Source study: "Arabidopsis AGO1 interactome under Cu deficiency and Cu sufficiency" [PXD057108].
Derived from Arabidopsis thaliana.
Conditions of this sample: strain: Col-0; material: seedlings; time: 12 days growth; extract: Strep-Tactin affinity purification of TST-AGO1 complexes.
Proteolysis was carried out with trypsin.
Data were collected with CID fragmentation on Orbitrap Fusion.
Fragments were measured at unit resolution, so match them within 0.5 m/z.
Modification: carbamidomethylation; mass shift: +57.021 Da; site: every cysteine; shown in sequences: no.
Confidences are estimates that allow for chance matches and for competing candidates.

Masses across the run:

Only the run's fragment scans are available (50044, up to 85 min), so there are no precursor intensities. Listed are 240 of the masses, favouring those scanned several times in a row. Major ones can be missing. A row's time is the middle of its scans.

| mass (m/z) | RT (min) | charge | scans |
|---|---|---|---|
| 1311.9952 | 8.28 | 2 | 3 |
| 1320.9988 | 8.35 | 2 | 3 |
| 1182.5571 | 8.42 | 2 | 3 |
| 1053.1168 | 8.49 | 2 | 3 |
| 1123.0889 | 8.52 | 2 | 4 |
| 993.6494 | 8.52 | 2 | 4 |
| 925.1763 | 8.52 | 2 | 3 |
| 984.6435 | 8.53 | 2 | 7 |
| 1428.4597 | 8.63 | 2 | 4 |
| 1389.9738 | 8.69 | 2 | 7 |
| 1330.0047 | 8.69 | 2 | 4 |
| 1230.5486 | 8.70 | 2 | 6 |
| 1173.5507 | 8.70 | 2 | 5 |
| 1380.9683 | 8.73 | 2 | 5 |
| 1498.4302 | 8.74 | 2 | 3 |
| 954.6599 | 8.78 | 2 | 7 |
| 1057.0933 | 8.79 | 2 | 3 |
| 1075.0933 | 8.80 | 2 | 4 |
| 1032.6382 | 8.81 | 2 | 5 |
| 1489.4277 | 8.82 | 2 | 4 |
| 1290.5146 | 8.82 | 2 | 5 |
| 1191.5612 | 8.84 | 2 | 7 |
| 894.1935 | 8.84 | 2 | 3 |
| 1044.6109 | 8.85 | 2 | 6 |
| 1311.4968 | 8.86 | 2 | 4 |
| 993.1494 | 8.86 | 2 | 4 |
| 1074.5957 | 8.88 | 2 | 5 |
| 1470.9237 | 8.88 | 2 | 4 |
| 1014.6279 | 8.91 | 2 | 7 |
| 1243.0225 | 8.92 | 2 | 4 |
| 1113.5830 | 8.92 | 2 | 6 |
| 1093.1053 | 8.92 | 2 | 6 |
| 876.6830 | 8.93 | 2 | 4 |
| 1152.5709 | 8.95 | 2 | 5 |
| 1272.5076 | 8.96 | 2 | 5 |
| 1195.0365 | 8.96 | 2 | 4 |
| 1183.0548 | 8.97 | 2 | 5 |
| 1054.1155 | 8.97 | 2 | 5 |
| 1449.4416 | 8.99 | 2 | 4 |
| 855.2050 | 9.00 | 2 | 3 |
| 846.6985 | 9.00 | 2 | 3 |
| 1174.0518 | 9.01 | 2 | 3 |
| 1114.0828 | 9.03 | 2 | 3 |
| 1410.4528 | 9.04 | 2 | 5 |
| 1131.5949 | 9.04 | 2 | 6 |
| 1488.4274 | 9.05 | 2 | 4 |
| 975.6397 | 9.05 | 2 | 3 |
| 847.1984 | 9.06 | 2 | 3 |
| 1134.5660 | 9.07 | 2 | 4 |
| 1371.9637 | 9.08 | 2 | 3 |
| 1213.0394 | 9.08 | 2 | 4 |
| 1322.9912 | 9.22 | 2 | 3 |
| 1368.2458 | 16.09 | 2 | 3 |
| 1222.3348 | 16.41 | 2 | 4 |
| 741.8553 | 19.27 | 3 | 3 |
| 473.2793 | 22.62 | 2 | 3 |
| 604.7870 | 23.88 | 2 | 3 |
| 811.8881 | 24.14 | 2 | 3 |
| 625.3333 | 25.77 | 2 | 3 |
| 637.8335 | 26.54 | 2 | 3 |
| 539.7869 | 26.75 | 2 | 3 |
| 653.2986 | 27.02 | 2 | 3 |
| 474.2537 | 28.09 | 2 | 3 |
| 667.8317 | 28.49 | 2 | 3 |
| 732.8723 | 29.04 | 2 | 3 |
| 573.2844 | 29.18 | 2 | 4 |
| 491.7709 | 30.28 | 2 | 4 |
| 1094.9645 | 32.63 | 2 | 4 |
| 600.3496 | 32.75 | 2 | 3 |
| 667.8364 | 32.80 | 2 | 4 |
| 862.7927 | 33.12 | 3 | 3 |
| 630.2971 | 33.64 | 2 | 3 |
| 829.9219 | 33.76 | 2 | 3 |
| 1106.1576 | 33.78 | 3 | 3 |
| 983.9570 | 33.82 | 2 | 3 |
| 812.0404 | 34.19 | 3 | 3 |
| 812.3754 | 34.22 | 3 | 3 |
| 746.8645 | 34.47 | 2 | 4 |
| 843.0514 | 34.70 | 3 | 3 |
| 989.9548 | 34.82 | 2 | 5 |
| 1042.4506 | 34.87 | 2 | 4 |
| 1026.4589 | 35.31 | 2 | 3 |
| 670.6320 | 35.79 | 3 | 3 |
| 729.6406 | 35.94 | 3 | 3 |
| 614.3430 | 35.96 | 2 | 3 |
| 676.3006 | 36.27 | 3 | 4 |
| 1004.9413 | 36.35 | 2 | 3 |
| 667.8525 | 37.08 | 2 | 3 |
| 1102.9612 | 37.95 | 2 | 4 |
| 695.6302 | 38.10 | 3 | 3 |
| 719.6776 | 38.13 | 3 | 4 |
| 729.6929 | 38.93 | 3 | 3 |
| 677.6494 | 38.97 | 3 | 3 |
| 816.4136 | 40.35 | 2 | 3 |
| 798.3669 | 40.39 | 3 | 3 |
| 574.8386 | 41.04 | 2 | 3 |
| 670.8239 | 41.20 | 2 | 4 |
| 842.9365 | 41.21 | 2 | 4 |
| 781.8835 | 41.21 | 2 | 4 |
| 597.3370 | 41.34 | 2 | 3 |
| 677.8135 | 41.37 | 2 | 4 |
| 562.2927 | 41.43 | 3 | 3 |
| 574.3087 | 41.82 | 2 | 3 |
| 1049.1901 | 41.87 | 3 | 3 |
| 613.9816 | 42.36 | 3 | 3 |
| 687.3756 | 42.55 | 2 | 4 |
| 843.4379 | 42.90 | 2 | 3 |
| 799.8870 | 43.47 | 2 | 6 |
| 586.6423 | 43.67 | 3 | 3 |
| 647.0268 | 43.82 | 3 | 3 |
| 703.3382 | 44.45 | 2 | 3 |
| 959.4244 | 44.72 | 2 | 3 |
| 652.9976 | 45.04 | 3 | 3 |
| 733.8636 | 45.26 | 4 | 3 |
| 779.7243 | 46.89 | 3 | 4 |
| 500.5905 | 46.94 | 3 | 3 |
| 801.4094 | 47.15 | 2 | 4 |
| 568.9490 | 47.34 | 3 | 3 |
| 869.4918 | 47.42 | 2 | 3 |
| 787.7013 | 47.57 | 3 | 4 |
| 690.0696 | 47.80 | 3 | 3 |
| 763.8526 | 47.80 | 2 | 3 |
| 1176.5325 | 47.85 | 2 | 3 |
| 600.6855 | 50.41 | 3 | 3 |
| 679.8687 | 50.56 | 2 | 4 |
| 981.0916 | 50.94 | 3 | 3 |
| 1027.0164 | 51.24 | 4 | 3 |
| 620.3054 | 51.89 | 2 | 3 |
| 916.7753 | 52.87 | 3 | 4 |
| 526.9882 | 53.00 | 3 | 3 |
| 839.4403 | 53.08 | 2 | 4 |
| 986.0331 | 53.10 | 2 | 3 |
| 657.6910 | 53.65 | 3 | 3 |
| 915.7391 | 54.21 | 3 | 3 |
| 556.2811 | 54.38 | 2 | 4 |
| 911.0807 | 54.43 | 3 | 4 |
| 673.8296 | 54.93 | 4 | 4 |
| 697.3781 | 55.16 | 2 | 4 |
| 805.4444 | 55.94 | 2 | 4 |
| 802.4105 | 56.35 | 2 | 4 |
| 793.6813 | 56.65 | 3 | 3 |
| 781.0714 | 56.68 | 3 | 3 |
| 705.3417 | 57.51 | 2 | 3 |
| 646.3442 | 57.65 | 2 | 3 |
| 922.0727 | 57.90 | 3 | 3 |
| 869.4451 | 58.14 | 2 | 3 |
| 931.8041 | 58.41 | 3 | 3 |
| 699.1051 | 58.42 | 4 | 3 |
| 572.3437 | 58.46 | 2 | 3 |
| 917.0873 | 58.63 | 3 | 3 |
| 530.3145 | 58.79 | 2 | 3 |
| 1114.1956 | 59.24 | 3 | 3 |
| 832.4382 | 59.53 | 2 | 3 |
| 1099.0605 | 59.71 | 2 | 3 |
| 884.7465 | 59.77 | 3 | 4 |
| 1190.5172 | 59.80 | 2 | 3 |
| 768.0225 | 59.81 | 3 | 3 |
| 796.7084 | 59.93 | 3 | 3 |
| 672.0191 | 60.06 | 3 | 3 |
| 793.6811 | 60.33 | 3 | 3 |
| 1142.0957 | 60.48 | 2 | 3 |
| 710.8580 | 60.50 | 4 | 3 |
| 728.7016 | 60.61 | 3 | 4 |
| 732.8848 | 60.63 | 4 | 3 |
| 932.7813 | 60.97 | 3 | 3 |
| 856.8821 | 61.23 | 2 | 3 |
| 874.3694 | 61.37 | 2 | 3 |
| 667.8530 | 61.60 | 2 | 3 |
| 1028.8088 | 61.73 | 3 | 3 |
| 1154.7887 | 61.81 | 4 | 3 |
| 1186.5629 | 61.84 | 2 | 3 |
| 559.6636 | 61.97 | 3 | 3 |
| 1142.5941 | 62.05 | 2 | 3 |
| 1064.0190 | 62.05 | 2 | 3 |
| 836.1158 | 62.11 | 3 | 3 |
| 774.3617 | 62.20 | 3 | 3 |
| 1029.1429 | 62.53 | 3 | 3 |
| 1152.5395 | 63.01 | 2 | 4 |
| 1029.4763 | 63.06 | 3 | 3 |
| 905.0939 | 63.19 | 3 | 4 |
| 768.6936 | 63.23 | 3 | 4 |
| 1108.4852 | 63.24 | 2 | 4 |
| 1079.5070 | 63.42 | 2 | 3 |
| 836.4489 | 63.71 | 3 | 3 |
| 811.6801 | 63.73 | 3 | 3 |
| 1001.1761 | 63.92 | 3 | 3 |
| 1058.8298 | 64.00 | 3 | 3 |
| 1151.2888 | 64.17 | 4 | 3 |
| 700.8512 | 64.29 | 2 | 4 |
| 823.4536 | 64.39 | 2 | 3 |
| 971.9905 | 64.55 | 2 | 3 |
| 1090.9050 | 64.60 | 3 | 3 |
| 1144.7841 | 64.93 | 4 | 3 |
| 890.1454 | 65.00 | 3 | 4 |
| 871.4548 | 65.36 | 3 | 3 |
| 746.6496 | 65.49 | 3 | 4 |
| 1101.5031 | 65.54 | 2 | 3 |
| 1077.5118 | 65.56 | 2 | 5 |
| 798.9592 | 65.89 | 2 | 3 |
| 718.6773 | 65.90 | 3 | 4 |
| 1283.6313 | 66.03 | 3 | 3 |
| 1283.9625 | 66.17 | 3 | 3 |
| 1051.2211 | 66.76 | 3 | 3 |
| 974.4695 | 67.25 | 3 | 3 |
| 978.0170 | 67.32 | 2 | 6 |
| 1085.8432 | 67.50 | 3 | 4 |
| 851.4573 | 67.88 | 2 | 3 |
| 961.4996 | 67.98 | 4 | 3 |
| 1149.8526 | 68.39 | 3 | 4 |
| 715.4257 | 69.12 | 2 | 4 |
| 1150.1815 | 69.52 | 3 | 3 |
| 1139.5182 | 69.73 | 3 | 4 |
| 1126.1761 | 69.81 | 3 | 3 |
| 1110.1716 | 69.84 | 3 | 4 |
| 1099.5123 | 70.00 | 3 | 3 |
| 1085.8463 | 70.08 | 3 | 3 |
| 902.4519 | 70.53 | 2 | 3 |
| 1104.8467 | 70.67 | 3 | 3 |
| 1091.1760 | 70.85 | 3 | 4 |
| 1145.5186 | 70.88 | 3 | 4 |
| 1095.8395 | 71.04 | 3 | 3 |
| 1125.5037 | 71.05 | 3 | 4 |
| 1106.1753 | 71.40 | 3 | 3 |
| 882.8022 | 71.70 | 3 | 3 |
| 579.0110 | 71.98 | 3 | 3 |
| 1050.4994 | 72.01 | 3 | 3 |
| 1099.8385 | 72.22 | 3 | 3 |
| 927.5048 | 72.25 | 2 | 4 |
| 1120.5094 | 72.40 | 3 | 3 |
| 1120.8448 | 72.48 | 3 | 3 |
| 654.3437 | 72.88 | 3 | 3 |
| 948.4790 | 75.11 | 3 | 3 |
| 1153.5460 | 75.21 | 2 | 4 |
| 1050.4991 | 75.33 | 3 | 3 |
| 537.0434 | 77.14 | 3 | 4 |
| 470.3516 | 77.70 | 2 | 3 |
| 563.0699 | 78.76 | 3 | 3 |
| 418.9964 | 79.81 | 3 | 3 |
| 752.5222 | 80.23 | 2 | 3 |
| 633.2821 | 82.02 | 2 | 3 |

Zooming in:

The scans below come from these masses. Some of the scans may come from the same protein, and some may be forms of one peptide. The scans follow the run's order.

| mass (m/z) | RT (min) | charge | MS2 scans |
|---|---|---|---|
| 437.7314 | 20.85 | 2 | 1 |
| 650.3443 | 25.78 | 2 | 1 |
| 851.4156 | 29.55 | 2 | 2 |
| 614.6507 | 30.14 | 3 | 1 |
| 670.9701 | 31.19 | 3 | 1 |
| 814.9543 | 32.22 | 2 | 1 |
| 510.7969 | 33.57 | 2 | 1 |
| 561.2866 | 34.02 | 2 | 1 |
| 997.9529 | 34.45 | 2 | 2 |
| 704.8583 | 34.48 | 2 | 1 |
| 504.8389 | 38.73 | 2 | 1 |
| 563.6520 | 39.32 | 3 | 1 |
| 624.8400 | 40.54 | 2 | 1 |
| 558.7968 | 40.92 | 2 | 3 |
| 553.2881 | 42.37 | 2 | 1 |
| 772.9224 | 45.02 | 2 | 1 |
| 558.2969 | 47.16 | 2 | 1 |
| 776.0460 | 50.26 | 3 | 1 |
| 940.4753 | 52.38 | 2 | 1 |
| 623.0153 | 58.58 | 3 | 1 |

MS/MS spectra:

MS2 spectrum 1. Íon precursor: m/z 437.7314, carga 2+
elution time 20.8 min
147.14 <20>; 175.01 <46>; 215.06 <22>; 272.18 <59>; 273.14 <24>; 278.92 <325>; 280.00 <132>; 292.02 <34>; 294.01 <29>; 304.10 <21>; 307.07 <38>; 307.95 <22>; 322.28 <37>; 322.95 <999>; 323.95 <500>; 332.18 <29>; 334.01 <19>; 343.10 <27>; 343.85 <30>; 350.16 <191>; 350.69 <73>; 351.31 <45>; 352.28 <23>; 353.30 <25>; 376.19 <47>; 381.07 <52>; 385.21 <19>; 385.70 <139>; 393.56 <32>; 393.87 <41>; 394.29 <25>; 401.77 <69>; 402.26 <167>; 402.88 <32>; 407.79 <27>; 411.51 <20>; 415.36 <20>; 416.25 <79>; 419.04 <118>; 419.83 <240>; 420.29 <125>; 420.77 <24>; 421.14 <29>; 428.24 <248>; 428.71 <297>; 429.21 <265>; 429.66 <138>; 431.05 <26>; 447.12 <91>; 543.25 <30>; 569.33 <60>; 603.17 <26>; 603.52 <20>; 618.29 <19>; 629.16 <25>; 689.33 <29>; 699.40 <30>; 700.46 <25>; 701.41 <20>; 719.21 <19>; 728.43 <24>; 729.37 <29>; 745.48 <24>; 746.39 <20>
Candidates:
  APYDRPR, high
Peak identities:
175.01 → y1
272.18 → y2
428.24 → y3
543.25 → y4
402.26 → y6++
332.18 → b3
447.12 → b4
603.17 → b5
689.33 → y5-NH3
304.10 → a3
428.71 → precursor-H2O++

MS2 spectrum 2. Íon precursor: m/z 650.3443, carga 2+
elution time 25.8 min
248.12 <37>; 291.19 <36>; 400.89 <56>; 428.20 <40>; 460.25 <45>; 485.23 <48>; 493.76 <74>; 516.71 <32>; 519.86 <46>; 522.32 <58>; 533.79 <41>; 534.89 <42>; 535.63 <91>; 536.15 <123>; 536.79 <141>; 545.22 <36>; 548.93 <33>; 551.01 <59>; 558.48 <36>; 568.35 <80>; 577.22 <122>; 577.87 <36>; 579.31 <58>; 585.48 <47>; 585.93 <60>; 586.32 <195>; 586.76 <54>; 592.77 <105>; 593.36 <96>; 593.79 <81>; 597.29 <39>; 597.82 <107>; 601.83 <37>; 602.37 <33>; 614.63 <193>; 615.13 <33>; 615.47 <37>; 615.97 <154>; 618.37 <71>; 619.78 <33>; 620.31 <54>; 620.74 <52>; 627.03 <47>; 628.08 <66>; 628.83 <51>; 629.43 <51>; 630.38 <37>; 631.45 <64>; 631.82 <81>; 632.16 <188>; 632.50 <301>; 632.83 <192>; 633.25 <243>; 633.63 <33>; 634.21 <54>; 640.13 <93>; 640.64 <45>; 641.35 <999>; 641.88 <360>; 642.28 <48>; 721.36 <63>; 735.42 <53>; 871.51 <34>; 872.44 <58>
Candidates:
  EALNHRPTFSK, high
Peak identities:
579.31 → y5
735.42 → y6
872.44 → y7
586.32 → y10++
428.20 → b4
721.36 → b6
641.35 → precursor-H2O++

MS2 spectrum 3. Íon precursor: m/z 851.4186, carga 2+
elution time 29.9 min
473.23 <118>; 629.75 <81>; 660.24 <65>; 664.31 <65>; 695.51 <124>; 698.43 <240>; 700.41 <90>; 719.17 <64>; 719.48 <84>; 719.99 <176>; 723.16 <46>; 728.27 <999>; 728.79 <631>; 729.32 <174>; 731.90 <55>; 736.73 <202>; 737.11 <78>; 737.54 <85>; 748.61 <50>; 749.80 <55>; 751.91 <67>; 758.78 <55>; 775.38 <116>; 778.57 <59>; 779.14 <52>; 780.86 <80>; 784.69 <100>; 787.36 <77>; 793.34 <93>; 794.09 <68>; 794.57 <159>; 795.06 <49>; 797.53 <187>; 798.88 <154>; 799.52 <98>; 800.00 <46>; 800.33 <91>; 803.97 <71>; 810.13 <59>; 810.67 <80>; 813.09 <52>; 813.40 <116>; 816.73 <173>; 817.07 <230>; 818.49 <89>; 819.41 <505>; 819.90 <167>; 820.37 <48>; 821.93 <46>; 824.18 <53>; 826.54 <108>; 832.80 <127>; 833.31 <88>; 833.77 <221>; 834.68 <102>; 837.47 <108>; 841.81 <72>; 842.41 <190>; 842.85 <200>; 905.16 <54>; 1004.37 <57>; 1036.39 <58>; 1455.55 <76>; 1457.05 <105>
Candidates:
  M(+15.99)VPMNNSDVPQPTKK, high
Peak identities:
473.23 → y4
698.43 → y6
797.53 → y7
1455.55 → y13
728.27 → y13++
1004.37 → b9
842.41 → precursor-H2O++

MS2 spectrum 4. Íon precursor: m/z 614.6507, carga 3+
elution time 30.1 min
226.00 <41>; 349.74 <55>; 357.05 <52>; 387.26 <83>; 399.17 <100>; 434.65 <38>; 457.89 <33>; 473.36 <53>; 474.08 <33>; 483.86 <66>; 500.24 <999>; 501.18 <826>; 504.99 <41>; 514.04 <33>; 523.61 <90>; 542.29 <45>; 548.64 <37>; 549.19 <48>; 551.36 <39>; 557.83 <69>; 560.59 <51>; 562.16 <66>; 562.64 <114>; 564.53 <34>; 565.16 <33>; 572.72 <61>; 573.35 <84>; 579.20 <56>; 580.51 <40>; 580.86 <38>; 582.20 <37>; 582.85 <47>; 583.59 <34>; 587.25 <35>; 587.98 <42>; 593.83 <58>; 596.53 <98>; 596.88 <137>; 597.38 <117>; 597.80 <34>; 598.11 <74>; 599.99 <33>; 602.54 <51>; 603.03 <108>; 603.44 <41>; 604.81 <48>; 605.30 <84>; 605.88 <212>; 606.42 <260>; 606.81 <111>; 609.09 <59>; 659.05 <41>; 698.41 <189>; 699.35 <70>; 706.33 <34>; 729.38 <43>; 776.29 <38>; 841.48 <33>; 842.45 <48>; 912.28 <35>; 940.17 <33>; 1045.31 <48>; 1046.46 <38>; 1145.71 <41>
Candidates:
  RMVPMNNSDVPQPTKK, very high
Peak identities:
473.36 → y4
698.41 → y6
399.17 → y7++
500.24 → y9++
562.64 → y15+++
387.26 → b3
729.38 → b6
1045.31 → b9
523.61 → b9++
572.72 → b10++
605.30 → y11-H2O++
597.38 → b5-H2O
699.35 → y6 iso1
1046.46 → b9 iso1

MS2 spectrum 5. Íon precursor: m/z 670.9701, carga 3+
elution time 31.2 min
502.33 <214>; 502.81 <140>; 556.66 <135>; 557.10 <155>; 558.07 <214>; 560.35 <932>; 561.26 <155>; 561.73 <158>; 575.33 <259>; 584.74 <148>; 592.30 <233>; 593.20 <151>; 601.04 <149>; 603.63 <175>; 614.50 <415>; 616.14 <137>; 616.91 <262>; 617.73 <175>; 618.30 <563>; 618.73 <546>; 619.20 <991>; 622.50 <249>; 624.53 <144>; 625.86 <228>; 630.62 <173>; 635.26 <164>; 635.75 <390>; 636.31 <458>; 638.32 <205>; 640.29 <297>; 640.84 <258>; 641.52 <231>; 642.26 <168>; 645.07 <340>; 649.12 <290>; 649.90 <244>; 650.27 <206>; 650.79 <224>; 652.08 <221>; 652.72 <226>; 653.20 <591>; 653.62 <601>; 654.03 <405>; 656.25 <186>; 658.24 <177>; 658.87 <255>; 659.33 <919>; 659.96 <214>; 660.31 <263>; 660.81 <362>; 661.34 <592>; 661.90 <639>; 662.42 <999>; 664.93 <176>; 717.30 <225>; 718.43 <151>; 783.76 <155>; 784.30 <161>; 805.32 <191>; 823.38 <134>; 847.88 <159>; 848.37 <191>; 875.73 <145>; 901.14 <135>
Candidates:
  IM(+15.99)NDKDEESKMVMPGDR, moderate
  IMNDKDEESKM(+15.99)VMPGDR, very low
The fragments leave the site open.
Peak identities (best match):
805.32 → y7
618.30 → b5
575.33 → y5 or y10++

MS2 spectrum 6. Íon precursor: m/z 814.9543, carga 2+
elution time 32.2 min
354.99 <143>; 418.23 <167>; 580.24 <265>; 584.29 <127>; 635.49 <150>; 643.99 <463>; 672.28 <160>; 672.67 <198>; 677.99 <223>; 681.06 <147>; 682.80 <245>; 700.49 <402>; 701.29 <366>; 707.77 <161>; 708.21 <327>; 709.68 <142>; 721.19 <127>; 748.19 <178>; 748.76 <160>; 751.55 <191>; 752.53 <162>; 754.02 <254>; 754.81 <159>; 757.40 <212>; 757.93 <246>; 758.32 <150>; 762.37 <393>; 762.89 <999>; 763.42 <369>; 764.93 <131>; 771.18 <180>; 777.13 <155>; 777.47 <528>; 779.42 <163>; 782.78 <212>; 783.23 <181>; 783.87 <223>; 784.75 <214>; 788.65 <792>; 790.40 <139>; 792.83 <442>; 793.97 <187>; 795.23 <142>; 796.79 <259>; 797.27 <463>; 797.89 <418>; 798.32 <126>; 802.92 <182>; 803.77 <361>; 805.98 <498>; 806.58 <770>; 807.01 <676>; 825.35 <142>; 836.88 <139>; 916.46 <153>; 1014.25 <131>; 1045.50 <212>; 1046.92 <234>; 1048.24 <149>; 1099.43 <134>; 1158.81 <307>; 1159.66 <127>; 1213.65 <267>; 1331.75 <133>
Candidates:
  TLAGKLEEEQIKNR, very high
Peak identities:
916.46 → y7
1045.50 → y8
1158.81 → y9
643.99 → y10++
708.21 → y12++
584.29 → b6
1099.43 → b10
825.35 → b8-NH3
805.98 → precursor-H2O++
1159.66 → y9 iso1

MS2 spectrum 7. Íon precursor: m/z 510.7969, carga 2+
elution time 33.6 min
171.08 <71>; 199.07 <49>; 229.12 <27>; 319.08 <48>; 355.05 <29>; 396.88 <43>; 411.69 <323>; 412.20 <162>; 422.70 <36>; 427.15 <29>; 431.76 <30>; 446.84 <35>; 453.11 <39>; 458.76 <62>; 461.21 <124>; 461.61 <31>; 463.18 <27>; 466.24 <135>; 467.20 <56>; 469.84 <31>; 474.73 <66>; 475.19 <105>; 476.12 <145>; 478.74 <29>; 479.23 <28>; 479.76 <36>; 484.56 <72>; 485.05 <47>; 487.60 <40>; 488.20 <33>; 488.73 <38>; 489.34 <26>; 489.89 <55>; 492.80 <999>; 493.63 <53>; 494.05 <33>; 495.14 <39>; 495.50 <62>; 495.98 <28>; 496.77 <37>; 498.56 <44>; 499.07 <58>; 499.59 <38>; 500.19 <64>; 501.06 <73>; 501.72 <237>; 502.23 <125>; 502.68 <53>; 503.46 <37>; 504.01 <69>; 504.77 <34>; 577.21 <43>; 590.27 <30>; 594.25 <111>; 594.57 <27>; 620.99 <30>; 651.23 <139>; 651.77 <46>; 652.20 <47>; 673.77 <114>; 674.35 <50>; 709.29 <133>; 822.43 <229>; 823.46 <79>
Candidates:
  VVLDKFSGR, very high
Peak identities:
319.08 → y3
466.24 → y4
594.25 → y5
709.29 → y6
822.43 → y7
411.69 → y7++
461.21 → y8++
199.07 → b2
427.15 → b4
171.08 → a2
501.72 → precursor-H2O++
467.20 → y4 iso1
823.46 → y7 iso1

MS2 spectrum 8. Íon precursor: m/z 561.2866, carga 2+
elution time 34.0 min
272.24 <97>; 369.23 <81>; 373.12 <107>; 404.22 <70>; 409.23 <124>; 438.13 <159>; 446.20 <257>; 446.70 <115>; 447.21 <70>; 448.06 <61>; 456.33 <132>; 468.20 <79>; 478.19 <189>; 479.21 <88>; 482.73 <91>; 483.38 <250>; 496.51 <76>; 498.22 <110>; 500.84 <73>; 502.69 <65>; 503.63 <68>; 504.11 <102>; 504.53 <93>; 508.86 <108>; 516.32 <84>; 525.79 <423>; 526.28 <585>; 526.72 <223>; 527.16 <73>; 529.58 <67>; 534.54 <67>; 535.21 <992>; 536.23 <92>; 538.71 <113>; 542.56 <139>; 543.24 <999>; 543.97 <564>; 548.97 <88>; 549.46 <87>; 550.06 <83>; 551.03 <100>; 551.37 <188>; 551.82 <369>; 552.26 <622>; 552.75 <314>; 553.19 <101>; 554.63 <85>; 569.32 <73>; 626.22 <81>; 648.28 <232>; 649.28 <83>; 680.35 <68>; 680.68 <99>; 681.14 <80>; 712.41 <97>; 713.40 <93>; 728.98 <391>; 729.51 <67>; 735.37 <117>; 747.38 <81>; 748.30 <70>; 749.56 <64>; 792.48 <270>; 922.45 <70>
Candidates:
  ETVGSLGGM(+15.99)VR, very high
Peak identities:
478.19 → y4
535.21 → y5
648.28 → y6
735.37 → y7
792.48 → y8
404.22 → y3-NH3
569.32 → b6-H2O
626.22 → b7-H2O
446.20 → y9++ or a5
552.26 → precursor-H2O++
536.23 → y5 iso1
649.28 → y6 iso1

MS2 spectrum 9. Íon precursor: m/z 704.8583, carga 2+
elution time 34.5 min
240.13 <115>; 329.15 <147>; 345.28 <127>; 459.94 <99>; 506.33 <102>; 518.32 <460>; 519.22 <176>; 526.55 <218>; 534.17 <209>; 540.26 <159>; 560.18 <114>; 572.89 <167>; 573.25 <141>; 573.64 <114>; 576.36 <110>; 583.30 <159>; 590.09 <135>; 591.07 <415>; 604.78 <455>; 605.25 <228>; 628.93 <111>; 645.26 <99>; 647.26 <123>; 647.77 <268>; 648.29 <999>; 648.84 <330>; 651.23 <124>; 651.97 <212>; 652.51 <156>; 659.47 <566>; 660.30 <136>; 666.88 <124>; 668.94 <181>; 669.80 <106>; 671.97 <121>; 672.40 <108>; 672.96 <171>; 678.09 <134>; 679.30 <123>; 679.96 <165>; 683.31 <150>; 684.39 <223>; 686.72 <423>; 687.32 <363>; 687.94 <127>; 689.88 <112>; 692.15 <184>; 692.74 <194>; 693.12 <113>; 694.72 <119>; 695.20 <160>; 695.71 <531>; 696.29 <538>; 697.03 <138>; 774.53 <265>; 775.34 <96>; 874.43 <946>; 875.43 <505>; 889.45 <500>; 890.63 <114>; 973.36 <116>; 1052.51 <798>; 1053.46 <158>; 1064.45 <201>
Candidates:
  ISGVYDDAKDVAR, very high
Peak identities:
345.28 → y3
659.47 → y6
774.53 → y7
889.45 → y8
1052.51 → y9
576.36 → y10++
604.78 → y11++
648.29 → y12++
1064.45 → b10
240.13 → b3-H2O
329.15 → a4
696.29 → precursor-H2O++
660.30 → y6 iso1
775.34 → y7 iso1
890.63 → y8 iso1
1053.46 → y9 iso1

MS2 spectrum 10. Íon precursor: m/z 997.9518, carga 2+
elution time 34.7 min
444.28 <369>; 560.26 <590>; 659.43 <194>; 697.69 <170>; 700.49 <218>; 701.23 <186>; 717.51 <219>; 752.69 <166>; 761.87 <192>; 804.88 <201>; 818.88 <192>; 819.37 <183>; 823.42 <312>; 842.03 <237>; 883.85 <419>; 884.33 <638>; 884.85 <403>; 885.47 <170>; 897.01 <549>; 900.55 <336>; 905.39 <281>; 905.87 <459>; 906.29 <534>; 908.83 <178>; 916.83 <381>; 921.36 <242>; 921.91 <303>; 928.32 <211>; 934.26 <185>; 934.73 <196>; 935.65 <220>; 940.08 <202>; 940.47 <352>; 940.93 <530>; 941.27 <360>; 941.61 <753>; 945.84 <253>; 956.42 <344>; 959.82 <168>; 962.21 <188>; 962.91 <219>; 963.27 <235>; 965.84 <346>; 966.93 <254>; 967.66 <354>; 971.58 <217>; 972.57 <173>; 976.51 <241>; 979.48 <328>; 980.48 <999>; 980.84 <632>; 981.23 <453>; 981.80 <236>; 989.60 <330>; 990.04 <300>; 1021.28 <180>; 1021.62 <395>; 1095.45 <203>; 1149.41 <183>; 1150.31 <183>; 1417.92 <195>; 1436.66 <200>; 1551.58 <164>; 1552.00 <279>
Candidates:
  IMNDKDEESKMVMPGDR, high
Peak identities:
444.28 → y4
1149.41 → y10
818.88 → y14++
941.61 → y16++
717.51 → b6
1551.58 → b13
700.49 → b6-NH3

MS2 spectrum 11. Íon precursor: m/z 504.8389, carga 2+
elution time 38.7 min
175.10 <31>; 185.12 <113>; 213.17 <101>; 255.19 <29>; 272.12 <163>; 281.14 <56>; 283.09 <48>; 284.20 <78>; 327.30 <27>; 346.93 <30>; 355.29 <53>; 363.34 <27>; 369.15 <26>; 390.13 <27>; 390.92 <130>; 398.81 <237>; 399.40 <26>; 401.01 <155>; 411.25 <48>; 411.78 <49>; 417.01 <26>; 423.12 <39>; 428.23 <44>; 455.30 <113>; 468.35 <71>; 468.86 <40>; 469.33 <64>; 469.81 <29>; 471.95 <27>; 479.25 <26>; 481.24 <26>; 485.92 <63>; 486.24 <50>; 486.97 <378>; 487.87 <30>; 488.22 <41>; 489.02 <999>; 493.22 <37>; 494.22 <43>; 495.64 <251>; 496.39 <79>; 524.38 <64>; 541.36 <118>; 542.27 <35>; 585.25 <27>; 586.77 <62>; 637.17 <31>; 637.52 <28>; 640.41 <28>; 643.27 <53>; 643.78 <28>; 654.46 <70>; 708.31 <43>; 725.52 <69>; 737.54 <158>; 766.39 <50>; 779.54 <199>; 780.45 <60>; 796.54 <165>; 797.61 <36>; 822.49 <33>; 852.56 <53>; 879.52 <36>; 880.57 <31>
Candidates:
  VIAALLRPR, very high
Peak identities:
175.10 → y1
272.12 → y2
428.23 → y3
541.36 → y4
654.46 → y5
725.52 → y6
796.54 → y7
398.81 → y7++
455.30 → y8++
213.17 → b2
284.20 → b3
355.29 → b4
468.35 → b5
737.54 → b7
255.19 → y2-NH3
411.25 → y3-NH3
524.38 → y4-NH3
779.54 → y7-NH3
185.12 → a2
327.30 → a4
495.64 → precursor-H2O++
542.27 → y4 iso1
780.45 → y7-NH3 iso1
797.61 → y7 iso1

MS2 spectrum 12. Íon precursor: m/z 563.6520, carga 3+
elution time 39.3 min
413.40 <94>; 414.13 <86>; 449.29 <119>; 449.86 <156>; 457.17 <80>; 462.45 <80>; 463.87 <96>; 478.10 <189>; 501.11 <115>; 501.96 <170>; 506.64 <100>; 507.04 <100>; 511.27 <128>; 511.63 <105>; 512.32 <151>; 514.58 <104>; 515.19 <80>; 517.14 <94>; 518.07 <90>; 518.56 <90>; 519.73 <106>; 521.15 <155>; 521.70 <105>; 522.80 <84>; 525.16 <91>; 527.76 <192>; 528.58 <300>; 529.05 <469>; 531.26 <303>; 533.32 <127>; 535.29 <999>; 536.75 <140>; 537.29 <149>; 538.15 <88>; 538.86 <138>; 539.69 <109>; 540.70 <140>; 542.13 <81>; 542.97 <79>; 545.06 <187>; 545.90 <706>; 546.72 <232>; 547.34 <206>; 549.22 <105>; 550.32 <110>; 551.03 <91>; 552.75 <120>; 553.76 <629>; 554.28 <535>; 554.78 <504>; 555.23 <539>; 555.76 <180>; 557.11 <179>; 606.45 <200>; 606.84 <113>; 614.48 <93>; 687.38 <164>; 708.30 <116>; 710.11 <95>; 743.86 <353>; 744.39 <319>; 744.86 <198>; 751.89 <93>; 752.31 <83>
Candidates:
  AVVVAKETVGSLGGM(+15.99)VR, high
Peak identities:
535.29 → y5
449.29 → b9++
606.45 → b13++
478.10 → y4 or b10++

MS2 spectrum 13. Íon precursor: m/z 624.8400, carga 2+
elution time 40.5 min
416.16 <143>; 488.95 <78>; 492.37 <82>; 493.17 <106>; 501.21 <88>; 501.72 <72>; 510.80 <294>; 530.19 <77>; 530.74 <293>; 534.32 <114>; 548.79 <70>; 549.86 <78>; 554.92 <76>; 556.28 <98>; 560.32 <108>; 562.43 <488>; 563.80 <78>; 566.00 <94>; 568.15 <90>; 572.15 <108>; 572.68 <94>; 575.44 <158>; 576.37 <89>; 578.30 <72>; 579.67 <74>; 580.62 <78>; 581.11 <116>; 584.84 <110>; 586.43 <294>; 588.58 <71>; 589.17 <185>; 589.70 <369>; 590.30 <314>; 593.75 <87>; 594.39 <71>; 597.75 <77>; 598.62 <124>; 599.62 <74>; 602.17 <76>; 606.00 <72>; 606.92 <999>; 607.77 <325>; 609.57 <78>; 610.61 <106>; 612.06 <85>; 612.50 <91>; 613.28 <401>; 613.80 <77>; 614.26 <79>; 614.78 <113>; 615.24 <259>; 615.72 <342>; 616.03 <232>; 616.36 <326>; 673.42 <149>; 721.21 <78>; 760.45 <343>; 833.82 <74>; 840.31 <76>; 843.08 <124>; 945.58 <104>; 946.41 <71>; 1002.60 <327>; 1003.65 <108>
Candidates:
  VFGGQSSGLIQR, very high
Peak identities:
416.16 → y3
586.43 → y5
673.42 → y6
760.45 → y7
945.58 → y9
1002.60 → y10
575.44 → y11++
615.72 → precursor-H2O++
1003.65 → y10 iso1

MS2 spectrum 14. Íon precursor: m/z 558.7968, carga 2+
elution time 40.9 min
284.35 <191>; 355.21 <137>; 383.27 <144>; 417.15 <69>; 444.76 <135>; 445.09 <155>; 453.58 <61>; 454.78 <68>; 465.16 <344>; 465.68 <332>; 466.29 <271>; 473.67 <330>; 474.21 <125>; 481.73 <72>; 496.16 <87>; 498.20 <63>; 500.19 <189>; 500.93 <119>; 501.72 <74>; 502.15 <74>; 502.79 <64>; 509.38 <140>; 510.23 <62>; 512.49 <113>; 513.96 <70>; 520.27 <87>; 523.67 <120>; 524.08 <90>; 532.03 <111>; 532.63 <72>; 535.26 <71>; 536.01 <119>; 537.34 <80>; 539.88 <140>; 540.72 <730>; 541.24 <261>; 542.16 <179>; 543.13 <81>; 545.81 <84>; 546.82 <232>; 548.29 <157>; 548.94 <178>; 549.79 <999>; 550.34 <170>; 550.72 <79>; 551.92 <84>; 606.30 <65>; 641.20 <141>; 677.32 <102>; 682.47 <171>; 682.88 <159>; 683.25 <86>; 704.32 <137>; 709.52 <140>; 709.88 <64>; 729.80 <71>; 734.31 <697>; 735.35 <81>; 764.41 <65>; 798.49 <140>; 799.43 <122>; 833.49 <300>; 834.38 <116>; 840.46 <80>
Candidates:
  LGIVGENCRV, very high
Peak identities:
548.29 → y4
677.32 → y5
734.31 → y6
833.49 → y7
473.67 → y8++
284.35 → b3
383.27 → b4
355.21 → a4
549.79 → precursor-H2O++
735.35 → y6 iso1
834.38 → y7 iso1

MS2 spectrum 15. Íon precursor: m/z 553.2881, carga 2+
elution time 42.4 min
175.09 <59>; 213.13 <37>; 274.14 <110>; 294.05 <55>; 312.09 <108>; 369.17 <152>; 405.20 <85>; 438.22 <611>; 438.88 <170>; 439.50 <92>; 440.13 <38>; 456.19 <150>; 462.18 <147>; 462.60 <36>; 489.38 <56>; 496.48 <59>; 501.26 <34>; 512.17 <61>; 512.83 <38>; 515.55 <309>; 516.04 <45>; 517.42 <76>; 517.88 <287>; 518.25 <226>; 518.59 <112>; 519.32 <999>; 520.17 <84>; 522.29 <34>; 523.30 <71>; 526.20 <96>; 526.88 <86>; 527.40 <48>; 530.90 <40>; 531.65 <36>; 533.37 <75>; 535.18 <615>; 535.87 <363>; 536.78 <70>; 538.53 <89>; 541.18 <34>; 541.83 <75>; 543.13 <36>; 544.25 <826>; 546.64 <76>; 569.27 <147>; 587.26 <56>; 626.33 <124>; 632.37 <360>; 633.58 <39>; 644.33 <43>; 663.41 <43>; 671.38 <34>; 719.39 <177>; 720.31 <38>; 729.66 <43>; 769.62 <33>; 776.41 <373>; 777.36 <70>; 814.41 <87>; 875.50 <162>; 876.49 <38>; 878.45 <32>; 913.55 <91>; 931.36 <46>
Relative to scan 8, the neutral mass is about 16.00 Da lighter. Shifted by that mass: scan 8's y4 to 462.18, y5 to 519.32, y6 to 632.37, y7 to 719.39, y8 to 776.41.
Candidates:
  ETVGSLGGMVR, very high
Peak identities:
175.09 → y1
274.14 → y2
405.20 → y3
462.18 → y4
519.32 → y5
632.37 → y6
719.39 → y7
776.41 → y8
875.50 → y9
438.22 → y9++
587.26 → b6
644.33 → b7
931.36 → b10
501.26 → y5-H2O
213.13 → b2-H2O
312.09 → b3-H2O
369.17 → b4-H2O
456.19 → b5-H2O
569.27 → b6-H2O
626.33 → b7-H2O
814.41 → b9-H2O
544.25 → precursor-H2O++
520.17 → y5 iso1
720.31 → y7 iso1
777.36 → y8 iso1
876.49 → y9 iso1

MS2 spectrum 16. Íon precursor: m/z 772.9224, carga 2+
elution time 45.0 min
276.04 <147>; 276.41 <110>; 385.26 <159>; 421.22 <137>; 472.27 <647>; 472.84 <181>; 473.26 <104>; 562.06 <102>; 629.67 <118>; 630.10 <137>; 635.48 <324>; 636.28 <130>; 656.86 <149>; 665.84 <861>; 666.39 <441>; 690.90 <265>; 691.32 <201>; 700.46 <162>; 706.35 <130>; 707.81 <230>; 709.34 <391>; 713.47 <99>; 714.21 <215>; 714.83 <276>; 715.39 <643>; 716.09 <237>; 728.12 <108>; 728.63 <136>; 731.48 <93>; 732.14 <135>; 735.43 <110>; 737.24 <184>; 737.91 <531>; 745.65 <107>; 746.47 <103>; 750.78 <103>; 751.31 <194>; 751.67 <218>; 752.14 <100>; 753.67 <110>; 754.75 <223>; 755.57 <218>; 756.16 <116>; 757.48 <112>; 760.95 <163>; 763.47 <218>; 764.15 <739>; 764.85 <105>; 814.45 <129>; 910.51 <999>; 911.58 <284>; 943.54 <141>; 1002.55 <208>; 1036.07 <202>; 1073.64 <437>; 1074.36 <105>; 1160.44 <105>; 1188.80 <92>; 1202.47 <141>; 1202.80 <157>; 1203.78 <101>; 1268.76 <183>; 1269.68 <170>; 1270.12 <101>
Candidates:
  TIKEYPIAEDLPR, very high
Peak identities:
385.26 → y3
700.46 → y6
910.51 → y8
1073.64 → y9
1202.80 → y10
665.84 → y11++
472.27 → b4
635.48 → b5
1160.44 → b10
715.39 → b6-NH3
764.15 → precursor-H2O++
636.28 → b5 iso1
911.58 → y8 iso1
1203.78 → y10 iso1

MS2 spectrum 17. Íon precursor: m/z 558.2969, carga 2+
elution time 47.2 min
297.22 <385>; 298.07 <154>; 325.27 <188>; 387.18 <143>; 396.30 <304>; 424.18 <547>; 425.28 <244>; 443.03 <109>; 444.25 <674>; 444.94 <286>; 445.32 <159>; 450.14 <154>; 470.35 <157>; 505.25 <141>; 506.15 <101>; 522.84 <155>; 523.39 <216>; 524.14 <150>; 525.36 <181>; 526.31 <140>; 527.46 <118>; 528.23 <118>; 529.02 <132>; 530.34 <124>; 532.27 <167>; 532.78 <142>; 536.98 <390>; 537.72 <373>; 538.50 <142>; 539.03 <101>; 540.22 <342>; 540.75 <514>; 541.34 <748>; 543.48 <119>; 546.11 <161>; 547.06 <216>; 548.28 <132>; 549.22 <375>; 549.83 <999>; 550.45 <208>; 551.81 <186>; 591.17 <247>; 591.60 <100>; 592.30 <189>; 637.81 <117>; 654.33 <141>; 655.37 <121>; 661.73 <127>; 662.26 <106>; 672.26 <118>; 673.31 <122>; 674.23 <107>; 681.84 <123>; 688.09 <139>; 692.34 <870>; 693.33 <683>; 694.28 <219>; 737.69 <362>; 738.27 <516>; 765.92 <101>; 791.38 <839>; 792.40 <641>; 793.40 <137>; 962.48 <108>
Candidates:
  GPGLVTFGPDR, very high
Peak identities:
387.18 → y3
444.25 → y4
591.17 → y5
692.34 → y6
791.38 → y7
396.30 → y7++
325.27 → b4
424.18 → b5
525.36 → b6
672.26 → b7
654.33 → b7-H2O
549.22 → precursor-H2O++

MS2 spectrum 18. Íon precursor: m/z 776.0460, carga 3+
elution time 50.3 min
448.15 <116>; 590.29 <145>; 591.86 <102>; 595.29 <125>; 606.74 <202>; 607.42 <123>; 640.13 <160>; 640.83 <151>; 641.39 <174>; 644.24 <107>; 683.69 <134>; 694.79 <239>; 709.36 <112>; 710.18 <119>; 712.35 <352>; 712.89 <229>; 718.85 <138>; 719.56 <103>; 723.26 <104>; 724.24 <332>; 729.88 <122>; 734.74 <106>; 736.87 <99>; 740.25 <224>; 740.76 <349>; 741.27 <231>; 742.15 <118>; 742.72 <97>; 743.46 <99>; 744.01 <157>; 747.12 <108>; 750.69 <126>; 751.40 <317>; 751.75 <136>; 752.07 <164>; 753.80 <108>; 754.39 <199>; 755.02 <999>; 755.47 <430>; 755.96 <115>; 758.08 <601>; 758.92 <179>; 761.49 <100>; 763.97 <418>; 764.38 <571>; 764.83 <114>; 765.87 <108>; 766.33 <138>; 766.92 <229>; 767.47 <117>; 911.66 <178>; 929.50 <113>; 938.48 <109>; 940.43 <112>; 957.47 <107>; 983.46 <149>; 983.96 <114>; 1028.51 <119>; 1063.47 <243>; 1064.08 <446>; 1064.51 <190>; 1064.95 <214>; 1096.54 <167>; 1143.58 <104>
Candidates:
  ANFKEPEIVTTGTDVEFSGER, very high
Peak identities:
448.15 → y4
595.29 → y5
724.24 → y6
938.48 → y8
1096.54 → y10
590.29 → b5
929.50 → b8
1028.51 → b9
644.24 → b12++
694.79 → b13++
983.46 → b18++

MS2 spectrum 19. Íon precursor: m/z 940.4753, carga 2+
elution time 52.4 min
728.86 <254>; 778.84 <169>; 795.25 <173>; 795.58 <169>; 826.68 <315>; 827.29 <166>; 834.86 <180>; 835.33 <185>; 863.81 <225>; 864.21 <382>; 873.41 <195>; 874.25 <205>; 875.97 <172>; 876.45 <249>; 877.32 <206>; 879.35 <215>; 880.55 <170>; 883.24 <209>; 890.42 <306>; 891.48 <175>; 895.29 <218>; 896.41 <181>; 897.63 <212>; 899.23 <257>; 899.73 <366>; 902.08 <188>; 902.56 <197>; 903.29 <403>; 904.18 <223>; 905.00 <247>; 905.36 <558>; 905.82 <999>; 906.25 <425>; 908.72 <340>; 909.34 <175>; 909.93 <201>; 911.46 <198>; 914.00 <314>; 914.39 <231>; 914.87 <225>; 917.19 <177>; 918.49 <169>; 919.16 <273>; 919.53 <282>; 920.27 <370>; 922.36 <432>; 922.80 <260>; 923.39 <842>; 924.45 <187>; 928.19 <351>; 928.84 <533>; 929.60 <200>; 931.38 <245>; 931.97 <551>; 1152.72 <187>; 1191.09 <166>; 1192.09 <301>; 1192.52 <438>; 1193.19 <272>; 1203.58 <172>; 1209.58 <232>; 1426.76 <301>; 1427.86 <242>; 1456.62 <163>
Candidates:
  GPGLVTFGPDRVTEFCK, high
Peak identities:
1456.62 → y12
728.86 → y12++
1426.76 → b14
931.38 → precursor-H2O++
1427.86 → b14 iso1

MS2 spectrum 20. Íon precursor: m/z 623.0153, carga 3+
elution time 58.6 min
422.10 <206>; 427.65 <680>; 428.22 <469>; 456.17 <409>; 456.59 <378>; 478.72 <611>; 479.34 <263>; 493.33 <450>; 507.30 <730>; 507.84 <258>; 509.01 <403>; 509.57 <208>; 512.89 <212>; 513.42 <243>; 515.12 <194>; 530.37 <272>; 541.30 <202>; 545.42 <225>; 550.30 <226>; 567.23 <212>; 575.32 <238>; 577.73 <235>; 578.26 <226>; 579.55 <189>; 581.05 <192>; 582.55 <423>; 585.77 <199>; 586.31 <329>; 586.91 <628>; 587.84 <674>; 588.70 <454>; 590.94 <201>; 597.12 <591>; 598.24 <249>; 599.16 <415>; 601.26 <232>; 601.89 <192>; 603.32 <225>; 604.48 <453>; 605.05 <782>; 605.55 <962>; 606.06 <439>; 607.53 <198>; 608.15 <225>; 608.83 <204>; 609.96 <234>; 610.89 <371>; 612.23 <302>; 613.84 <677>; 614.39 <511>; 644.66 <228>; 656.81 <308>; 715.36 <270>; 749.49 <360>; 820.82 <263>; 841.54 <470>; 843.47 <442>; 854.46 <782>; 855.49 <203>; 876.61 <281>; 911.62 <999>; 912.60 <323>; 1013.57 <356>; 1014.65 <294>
Candidates:
  IGRDSQDALGPLVDVALK, high
Peak identities:
545.42 → y5
854.46 → y8
911.62 → y9
456.59 → y9++
512.89 → y10++
843.47 → b8
478.72 → b9++
1013.57 → b10
507.30 → b10++
612.23 → b12++
855.49 → y8 iso1
912.60 → y9 iso1

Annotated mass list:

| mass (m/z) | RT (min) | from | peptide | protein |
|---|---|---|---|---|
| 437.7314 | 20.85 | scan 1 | APYDRPR | RZ1A |
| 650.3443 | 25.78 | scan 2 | EALNHRPTFSK | ALMT9 |
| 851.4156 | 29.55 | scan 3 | M(+15.99)VPMNNSDVPQPTKK | BSL1 |
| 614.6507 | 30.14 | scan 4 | RMVPMNNSDVPQPTKK | BSL1 |
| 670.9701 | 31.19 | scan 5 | IM(+15.99)NDKDEESKMVMPGDR (site uncertain) | TUFA |
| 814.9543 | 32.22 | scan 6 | TLAGKLEEEQIKNR | Phospholipase/carboxylesterase/thioesterase domain-containing protein (A0A654G2P9) |
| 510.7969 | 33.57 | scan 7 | VVLDKFSGR | RZ1A |
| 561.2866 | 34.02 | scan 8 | ETVGSLGGM(+15.99)VR | BSL1 |
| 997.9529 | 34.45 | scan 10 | IMNDKDEESKMVMPGDR | TUFA |
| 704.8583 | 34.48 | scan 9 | ISGVYDDAKDVAR | ALMT9 |
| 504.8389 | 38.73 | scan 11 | VIAALLRPR | BSL1 |
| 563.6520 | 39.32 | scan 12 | AVVVAKETVGSLGGM(+15.99)VR | BSL1 |
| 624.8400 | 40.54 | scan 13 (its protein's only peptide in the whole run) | VFGGQSSGLIQR | E3 ubiquitin-protein ligase RNF170-like protein (DUF 1232) (F4I1E4) (rests on one peptide) |
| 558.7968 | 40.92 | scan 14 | LGIVGENCRV | At1g79720 (Q8RX60) |
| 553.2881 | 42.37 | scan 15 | ETVGSLGGMVR | BSL1 |
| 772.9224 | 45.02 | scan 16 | TIKEYPIAEDLPR | At1g70730 |
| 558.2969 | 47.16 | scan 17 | GPGLVTFGPDR | BSL1 (or a close relative) |
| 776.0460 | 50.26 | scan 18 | ANFKEPEIVTTGTDVEFSGER | ALMT9 |
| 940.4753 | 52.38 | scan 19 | GPGLVTFGPDRVTEFCK | BSL1 |
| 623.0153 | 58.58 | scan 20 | IGRDSQDALGPLVDVALK | At1g70730 |

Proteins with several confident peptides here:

- Scans 1 and 7: 2 peptides of Glycine-rich RNA-binding protein RZ1A (RZ1A, Q9LIN3). These scans cover residues 38-46 and 234-240 of its 245 residues.
- Scans 2, 9 and 18: 3 peptides of Aluminum-activated malate transporter 9 (ALMT9, Q9LS46). These scans cover residues 63-75, 489-499 and 565-585 of its 598 residues.
- Scans 3, 4, 8, 11, 12, 15, 17 and 19: 7 peptides of Serine/threonine-protein phosphatase BSL1 (BSL1, Q8L7U5). These scans cover residues 472-488, 501-516, 530-538 and 755-771 of its 881 residues. 1 of the peptides could also come from a close relative.
- Scans 16 and 20: 2 peptides of Probable phosphoglucomutase, cytoplasmic 2 (At1g70730, Q9SGC1). These scans cover residues 160-172 and 551-568 of its 585 residues.